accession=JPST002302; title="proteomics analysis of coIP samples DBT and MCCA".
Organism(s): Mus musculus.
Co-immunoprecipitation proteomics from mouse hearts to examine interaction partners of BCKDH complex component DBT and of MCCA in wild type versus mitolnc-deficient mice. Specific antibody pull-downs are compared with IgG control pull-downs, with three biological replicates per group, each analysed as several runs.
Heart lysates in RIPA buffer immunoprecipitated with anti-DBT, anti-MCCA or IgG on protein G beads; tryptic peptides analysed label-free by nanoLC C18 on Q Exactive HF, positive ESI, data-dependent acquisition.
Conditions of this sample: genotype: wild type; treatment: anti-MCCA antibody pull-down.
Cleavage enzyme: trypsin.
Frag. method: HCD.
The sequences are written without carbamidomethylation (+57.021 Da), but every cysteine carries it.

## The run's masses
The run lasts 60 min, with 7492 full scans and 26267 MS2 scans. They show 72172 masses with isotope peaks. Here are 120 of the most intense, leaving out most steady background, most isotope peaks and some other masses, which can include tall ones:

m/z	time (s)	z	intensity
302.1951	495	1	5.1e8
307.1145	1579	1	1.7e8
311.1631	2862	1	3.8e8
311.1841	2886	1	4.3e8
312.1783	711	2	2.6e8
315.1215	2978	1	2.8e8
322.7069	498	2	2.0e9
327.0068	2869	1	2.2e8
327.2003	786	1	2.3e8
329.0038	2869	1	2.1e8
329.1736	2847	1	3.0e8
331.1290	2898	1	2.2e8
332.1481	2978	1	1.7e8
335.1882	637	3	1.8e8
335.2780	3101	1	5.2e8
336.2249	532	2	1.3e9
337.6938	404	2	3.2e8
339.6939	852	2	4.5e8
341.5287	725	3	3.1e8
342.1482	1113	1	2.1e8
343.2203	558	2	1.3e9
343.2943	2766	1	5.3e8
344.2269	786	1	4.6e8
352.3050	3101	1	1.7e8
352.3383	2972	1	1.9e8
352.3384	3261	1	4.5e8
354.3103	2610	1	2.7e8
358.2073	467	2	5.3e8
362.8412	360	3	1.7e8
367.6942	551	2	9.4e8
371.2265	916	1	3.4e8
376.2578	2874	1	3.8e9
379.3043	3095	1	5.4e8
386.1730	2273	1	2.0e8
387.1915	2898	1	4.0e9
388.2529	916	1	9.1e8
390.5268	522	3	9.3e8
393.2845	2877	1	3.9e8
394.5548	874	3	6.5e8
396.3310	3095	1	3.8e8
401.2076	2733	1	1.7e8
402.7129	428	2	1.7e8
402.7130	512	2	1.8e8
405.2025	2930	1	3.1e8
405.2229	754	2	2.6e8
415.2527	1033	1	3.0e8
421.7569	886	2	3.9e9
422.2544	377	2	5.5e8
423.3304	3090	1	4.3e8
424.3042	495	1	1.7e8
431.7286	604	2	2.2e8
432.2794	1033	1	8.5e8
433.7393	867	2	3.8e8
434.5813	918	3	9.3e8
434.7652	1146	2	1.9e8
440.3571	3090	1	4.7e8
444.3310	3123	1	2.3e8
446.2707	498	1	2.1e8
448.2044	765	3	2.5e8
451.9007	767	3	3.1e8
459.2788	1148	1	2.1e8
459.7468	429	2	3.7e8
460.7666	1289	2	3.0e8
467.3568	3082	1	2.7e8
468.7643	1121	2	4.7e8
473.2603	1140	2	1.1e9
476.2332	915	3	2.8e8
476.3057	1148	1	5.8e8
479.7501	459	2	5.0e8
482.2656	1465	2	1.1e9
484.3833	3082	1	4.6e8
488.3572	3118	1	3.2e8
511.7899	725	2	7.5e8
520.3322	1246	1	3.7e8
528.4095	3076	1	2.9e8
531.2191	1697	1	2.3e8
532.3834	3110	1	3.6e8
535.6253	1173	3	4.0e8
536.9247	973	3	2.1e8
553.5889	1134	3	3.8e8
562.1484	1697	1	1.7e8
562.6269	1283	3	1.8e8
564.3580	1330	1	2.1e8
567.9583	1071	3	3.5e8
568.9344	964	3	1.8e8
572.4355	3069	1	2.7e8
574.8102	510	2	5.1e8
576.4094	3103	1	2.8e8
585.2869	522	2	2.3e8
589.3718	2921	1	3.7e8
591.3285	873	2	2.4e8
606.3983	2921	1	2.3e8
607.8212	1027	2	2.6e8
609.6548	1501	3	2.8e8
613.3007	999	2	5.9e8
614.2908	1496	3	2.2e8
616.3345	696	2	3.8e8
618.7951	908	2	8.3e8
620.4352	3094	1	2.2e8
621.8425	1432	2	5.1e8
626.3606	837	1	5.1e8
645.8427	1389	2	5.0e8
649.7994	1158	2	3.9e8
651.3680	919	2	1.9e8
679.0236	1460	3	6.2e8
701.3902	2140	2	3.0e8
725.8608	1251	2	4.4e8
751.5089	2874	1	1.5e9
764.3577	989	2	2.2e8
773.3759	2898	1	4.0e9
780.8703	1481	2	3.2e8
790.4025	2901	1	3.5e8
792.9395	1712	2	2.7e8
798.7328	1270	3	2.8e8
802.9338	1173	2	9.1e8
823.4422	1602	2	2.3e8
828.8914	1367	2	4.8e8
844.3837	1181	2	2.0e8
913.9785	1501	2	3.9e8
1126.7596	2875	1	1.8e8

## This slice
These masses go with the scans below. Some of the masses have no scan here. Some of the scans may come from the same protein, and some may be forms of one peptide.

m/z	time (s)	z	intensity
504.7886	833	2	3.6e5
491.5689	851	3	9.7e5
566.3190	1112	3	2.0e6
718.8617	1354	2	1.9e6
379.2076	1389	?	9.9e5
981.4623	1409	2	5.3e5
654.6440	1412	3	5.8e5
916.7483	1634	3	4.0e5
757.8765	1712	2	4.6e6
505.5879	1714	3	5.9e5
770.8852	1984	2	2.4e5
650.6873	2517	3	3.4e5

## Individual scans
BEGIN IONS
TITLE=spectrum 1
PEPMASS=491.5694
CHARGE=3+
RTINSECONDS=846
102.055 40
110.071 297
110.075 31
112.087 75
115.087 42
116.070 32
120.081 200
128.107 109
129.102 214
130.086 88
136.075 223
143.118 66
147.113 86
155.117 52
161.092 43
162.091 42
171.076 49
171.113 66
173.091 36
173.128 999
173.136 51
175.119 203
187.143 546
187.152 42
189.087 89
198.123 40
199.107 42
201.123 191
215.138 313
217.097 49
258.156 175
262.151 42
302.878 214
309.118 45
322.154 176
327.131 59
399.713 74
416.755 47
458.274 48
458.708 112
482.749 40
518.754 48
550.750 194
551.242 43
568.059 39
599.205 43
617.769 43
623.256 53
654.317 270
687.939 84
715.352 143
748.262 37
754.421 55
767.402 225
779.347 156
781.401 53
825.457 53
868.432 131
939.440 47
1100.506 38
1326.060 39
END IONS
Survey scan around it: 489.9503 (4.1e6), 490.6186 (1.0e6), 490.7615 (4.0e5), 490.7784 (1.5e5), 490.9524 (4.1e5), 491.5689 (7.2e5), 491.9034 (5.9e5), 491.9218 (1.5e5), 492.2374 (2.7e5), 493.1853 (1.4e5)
Plausible peptides:
#1 TVATPSHGVWDM[+15.9949]R [0.99]
From: Protein argonaute-3 (Ago3, Q8CJF9)
Peak identities: 110.071: immonium H; 112.087: immonium R-NH3; 173.128: a2+; 175.119: y1+; 201.123: b2+; 258.156: y2-CH4SO+; 322.154: y2+; 458.708: y7++; 518.754: y9-CH4SO++; 550.750: y9++; 623.256: y4+; 715.352: y6-CH4SO+; 779.347: y6+; 939.440: y8-CH4SO+; 1100.506: y9+

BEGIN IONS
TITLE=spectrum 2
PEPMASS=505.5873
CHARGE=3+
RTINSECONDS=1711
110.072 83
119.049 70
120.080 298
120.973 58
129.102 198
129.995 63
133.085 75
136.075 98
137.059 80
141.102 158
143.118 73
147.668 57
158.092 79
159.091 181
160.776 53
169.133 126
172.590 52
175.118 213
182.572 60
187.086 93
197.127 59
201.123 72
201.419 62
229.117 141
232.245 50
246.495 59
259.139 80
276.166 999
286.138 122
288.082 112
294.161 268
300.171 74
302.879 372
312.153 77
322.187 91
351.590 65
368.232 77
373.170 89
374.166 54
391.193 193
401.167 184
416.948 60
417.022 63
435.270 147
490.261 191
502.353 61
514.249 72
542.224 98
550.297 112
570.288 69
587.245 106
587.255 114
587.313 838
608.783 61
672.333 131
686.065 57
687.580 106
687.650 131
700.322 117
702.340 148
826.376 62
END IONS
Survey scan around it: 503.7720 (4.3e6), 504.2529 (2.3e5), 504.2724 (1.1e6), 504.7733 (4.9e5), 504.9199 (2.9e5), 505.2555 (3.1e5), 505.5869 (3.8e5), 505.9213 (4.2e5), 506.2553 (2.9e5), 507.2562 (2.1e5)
Plausible peptides:
#1 LWDDGIIDPVDTR [0.99]
From: Methylcrotonoyl-CoA carboxylase beta chain, mitochondrial (Mccc2, Q3ULD5)
Peak identities: 158.092: y1-NH3+; 159.091: immonium W; 169.133: int PV-CO; 175.118: y1+; 197.127: int PV; 201.123: int ID-CO; 229.117: int ID; 259.139: y2-NH3+; 276.166: y2+; 286.138: int DGI; 288.082: int DDG; 294.161: y5++; 300.171: b2+; 312.153: int DPV; 374.166: y3-NH3+; 391.193: y3+; 401.167: int DDGI; 490.261: y4+; 570.288: y5-NH3+; 587.245: b5+; 587.313: y5+; 672.333: a6+; 700.322: b6+; 702.340: y6+

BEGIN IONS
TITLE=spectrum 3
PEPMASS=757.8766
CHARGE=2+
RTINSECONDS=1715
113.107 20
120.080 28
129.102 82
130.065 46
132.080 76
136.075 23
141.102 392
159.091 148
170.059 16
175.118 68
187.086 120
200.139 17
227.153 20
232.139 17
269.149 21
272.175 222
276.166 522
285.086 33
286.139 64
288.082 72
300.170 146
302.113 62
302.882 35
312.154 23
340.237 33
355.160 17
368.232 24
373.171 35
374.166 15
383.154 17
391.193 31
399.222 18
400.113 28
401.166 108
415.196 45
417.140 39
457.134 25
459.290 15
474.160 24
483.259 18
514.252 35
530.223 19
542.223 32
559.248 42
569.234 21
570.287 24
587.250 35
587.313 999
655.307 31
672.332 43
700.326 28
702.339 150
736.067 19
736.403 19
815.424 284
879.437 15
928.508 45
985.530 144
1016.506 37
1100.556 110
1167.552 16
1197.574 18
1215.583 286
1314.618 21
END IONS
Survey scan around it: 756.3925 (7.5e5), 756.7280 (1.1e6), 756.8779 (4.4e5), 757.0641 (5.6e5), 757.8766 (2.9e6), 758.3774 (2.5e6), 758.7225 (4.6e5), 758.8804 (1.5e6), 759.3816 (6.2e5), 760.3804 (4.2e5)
The same neutral mass as scan 2, in a different charge state and at about the same time. The peaks in common include that scan's b2+, b5+, b6+, y1+, y2+, y3+, y5+ and y6+.
Plausible peptides:
#1 LWDDGIIDPVDTR [0.99]
From: Methylcrotonoyl-CoA carboxylase beta chain, mitochondrial (Mccc2, Q3ULD5)
Peak identities: 159.091: immonium W; 175.118: y1+; 272.175: a2+; 276.166: y2+; 286.139: int DGI; 288.082: int DDG; 300.170: b2+; 302.113: int WD; 312.154: int DPV; 374.166: y3-NH3+; 391.193: y3+; 399.222: int DGII; 401.166: int DDGI; 415.196: b3+; 417.140: int WDD; 474.160: int WDDG; 530.223: b4+; 559.248: a5+; 569.234: b5-H2O+; 570.287: y5-NH3+; 587.250: b5+; 587.313: y5+; 672.332: a6+; 700.326: b6+; 702.339: y6+; 815.424: y7+; 928.508: y8+; 985.530: y9+; 1100.556: y10+; 1197.574: y11-H2O+; 1215.583: y11+

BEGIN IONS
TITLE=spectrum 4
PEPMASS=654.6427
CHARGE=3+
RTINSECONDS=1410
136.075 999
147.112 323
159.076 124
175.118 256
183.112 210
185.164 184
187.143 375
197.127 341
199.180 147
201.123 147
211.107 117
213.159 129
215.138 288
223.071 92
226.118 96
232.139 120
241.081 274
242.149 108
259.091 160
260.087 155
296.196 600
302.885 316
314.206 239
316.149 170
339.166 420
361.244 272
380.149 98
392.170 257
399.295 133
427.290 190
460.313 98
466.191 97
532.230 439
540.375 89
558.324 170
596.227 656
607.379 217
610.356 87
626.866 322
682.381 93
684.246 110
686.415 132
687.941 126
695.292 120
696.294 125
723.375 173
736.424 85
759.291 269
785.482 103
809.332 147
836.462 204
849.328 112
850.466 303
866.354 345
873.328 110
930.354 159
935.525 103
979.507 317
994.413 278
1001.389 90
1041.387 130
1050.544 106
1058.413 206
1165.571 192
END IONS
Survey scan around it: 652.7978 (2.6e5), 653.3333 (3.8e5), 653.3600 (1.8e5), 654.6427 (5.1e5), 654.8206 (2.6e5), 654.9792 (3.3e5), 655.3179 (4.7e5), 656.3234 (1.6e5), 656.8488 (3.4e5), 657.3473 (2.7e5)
Plausible peptides:
#1 ITVIIGGSYGAGNYGM[+15.9949]CGR [0.99]
From: Methylcrotonoyl-CoA carboxylase beta chain, mitochondrial (Mccc2, Q3ULD5)
Peak identities: 136.075: immonium Y; 175.118: y1+; 183.112: int TV-H2O; 185.164: int VI-CO; 187.143: a2+; 197.127: b2-H2O+; 201.123: int TV; 213.159: int VI; 215.138: b2+; 232.139: y2+; 296.196: b3-H2O+; 314.206: b3+; 380.149: y6++; 392.170: y3+; 399.295: a4+; 427.290: b4+; 532.230: y5-CH4SO+; 540.375: b5+; 596.227: y5+; 695.292: y6-CH4SO+; 759.291: y6+; 809.332: y7-CH4SO+; 866.354: y8-CH4SO+; 873.328: y7+; 930.354: y8+; 994.413: y10-CH4SO+; 1001.389: y9+; 1041.387: y10-NH3+; 1058.413: y10+

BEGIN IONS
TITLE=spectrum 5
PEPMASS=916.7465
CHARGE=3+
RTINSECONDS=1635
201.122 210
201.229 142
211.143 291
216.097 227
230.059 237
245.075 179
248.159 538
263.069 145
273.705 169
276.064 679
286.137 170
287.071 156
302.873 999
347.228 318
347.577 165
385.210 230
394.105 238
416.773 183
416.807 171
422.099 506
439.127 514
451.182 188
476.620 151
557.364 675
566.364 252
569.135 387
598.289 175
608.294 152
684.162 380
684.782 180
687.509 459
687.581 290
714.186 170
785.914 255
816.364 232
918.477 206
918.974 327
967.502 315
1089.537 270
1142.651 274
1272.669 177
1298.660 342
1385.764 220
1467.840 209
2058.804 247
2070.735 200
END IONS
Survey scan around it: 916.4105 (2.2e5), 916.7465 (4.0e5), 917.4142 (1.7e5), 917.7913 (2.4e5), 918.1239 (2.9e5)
Plausible peptides:
#1 CDYMDEVTYGELEKEEAQPIVTK via the M+1 peak [0.85]
From: Heterogeneous nuclear ribonucleoprotein U-like protein 2 (Hnrnpul2, Q00PI9)
Peak identities: 248.159: y2+; 276.064: b2+; 347.228: y3+; 439.127: b3+; 451.182: int TYGE; 557.364: y5+; 785.914: y14++; 967.502: y17++; 1089.537: y19++; 1142.651: y10+

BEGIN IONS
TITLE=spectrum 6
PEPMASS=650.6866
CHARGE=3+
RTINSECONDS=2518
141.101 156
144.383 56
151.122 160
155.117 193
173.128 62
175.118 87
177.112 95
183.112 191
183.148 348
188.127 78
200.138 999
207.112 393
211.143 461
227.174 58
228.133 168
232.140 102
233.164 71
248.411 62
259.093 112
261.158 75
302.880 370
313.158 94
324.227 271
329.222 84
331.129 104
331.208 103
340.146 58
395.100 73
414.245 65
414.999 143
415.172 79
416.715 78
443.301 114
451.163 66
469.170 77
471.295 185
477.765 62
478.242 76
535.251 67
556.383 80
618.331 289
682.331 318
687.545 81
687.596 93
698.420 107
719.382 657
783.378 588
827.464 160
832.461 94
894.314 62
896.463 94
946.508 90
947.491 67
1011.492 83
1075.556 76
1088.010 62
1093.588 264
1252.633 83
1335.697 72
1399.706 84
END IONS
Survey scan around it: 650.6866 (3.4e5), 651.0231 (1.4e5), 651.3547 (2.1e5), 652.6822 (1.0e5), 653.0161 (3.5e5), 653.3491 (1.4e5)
Plausible peptides:
#1 NIPLLFLQN[+0.9840]ITGFM[+15.9949]VGR [0.85]
#2 NIPLLFLQ[+0.9840]NITGFM[+15.9949]VGR [0.10]
The site of the modification is ambiguous.
From: Methylcrotonoyl-CoA carboxylase beta chain, mitochondrial (Mccc2, Q3ULD5)
Peak identities for the first candidate: 175.118: y1+; 200.138: a2+; 228.133: b2+; 232.140: y2+; 313.158: y5++; 324.227: int IPL; 331.208: y3+; 414.245: y4-CH4SO+; 471.295: int PLLF; 478.242: y4+; 618.331: y6-CH4SO+; 682.331: y6+; 698.420: b6+; 719.382: y7-CH4SO+; 783.378: y7+; 832.461: y8-CH4SO+; 896.463: y8+; 947.491: y9-CH4SO+; 1011.492: y9+; 1075.556: y10-CH4SO+; 1252.633: y11+; 1335.697: y12-CH4SO+; 1399.706: y12+

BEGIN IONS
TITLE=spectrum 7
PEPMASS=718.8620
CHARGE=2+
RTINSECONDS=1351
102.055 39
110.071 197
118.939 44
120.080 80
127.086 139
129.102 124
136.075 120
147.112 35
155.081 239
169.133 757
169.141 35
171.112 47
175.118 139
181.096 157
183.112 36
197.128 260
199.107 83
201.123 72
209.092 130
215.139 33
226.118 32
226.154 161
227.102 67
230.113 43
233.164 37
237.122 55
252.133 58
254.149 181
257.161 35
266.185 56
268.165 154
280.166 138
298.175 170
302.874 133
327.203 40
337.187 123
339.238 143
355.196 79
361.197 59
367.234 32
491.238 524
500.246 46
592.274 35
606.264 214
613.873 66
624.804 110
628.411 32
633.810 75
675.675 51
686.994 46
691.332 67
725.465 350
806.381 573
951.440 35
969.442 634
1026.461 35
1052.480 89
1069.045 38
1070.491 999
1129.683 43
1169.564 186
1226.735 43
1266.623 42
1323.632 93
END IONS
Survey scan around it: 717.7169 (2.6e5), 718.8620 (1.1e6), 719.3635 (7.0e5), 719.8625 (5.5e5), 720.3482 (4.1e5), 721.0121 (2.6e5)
Plausible peptides:
#1 IGPVTYSLDGCVR [0.99]
From: Laminin subunit alpha-2 (Lama2, Q60675)
Peak identities: 127.086: int GP-CO; 136.075: immonium Y; 155.081: int GP; 169.133: int PV-CO; 171.112: b2+; 175.118: y1+; 183.112: int VT-H2O; 197.128: int PV; 201.123: int VT; 254.149: int GPV; 257.161: y2-NH3+; 268.165: b3+; 280.166: int PVT-H2O; 298.175: int PVT; 339.238: a4+; 355.196: int GPVT; 367.234: b4+; 491.238: y4+; 606.264: y5+; 624.804: y11-H2O++; 633.810: y11++; 806.381: y7+; 951.440: y8-H2O+; 969.442: y8+; 1052.480: y9-H2O+; 1070.491: y9+; 1169.564: y10+; 1266.623: y11+; 1323.632: y12+

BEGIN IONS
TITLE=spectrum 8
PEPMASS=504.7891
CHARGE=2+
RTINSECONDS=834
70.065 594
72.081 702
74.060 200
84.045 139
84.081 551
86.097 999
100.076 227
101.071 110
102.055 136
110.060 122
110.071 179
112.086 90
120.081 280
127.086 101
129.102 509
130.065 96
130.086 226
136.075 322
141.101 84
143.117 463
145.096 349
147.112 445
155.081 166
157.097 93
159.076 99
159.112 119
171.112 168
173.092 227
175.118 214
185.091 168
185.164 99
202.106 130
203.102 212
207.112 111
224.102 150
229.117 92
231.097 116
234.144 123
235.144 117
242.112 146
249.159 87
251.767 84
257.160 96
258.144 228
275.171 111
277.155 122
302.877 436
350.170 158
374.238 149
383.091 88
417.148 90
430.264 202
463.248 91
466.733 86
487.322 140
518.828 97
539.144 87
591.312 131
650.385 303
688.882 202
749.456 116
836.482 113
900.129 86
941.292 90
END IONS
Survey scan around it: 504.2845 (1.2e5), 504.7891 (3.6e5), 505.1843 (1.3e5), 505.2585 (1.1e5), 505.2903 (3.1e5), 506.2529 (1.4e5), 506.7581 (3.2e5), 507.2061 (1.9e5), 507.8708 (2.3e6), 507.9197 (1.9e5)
Plausible peptides:
#1 ATSVYLVQK [0.99]
From: DIS3-like exonuclease 2 (Dis3l2, Q8CI75)
Peak identities: 72.081: immonium V; 74.060: immonium T; 84.045: immonium Q-NH3; 84.081: immonium K-NH3; 86.097: immonium L/I; 101.071: immonium Q; 129.102: y1-H2O+; 130.086: y1-NH3+; 136.075: immonium Y; 145.096: a2+; 147.112: y1+; 155.081: b2-H2O+; 173.092: b2+; 242.112: b3-H2O+; 257.160: y2-H2O+; 258.144: y2-NH3+; 275.171: y2+; 350.170: int SVY; 374.238: y3+; 487.322: y4+; 650.385: y5+; 749.456: y6+; 836.482: y7+

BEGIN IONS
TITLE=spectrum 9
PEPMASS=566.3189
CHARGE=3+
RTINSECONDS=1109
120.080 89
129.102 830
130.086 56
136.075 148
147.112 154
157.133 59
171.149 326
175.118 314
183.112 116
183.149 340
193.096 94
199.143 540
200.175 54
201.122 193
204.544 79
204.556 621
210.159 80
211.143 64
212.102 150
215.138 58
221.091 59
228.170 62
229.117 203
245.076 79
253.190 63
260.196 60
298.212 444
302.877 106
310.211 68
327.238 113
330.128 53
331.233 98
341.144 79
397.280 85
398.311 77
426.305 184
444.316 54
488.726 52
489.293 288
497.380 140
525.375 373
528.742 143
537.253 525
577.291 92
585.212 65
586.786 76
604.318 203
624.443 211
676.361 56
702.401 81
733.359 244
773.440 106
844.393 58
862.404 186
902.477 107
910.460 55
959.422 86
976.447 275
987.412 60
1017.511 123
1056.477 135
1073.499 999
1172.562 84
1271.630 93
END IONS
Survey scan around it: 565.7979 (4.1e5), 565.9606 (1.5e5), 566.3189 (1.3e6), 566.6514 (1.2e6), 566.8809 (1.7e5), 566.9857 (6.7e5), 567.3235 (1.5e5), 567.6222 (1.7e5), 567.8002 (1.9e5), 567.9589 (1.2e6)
Plausible peptides:
#1 KVVVVVPNEEDWKR [0.99]
From: Heterogeneous nuclear ribonucleoprotein U-like protein 2 (Hnrnpul2, Q00PI9)
Peak identities: 171.149: int VV-CO; 175.118: y1+; 199.143: int VV; 200.175: a2+; 210.159: b2-H2O+; 211.143: b2-NH3+; 212.102: int PN; 228.170: b2+; 245.076: int ED; 298.212: int VVV; 310.211: b3-NH3+; 327.238: b3+; 341.144: int PNE; 397.280: int VVVV; 398.311: a4+; 426.305: b4+; 488.726: y7++; 489.293: y3+; 497.380: a5+; 525.375: b5+; 528.742: y8-NH3++; 537.253: y8++; 585.212: int PNEED; 586.786: y9++; 604.318: y4+; 624.443: b6+; 733.359: y5+; 844.393: y6-H2O+; 862.404: y6+; 959.422: y7-NH3+; 976.447: y7+; 1056.477: y8-NH3+; 1073.499: y8+; 1172.562: y9+; 1271.630: y10+

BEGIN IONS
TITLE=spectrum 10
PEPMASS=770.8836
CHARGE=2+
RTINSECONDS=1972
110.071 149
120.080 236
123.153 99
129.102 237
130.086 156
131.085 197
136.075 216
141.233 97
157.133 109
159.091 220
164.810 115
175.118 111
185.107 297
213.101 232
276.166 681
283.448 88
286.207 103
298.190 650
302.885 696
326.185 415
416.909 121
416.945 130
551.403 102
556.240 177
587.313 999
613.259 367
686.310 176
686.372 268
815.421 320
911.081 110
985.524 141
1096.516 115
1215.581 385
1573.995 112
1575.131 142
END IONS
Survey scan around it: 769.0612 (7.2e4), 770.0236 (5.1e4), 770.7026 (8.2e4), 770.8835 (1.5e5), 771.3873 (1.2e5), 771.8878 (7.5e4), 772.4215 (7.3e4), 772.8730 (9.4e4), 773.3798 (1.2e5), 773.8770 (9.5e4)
Against scan 2, this peptide measures about 26.01 Da heavier. Shared peaks include that scan's y1+, y2+ and y5+. Shifted by that mass: that scan's b2+ to 326.185, b5+ to 613.259.
Plausible peptides:
#1 [+26.0157]-LWDDGIIDPVDTR [0.90]
From: Methylcrotonoyl-CoA carboxylase beta chain, mitochondrial (Mccc2, Q3ULD5)
Peak identities: 159.091: immonium W; 175.118: y1+; 276.166: y2+; 298.190: a2+; 326.185: b2+; 556.240: b4+; 587.313: y5+; 613.259: b5+; 815.421: y7+; 985.524: y9+; 1215.581: y11+

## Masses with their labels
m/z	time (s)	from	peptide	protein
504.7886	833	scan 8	ATSVYLVQK	Dis3l2
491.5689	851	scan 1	TVATPSHGVWDM[+15.9949]R	Ago3
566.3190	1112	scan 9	KVVVVVPNEEDWKR	Hnrnpul2
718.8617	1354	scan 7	IGPVTYSLDGCVR	Lama2
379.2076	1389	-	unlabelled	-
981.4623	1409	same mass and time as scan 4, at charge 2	ITVIIGGSYGAGNYGM[+15.9949]CGR	Mccc2
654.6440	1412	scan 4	ITVIIGGSYGAGNYGM[+15.9949]CGR	Mccc2
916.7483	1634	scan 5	CDYMDEVTYGELEKEEAQPIVTK via the M+1 peak	Hnrnpul2
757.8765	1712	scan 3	LWDDGIIDPVDTR	Mccc2
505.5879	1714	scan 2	LWDDGIIDPVDTR	Mccc2
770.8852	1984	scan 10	[+26.0157]-LWDDGIIDPVDTR	Mccc2
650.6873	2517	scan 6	NIPLLFLQN[+0.9840]ITGFM[+15.9949]VGR (site uncertain)	Mccc2

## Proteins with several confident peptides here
- Scans 2, 3, 4, 6 and 10: 3 peptides of Methylcrotonoyl-CoA carboxylase beta chain, mitochondrial (Mccc2, Q3ULD5). These scans cover residues 395-411, 437-455 and 526-538 of its 563 residues.
- Scans 5 and 9: 2 peptides of Heterogeneous nuclear ribonucleoprotein U-like protein 2 (Hnrnpul2, Q00PI9). These scans cover residues 556-569 and 600-622 of its 745 residues.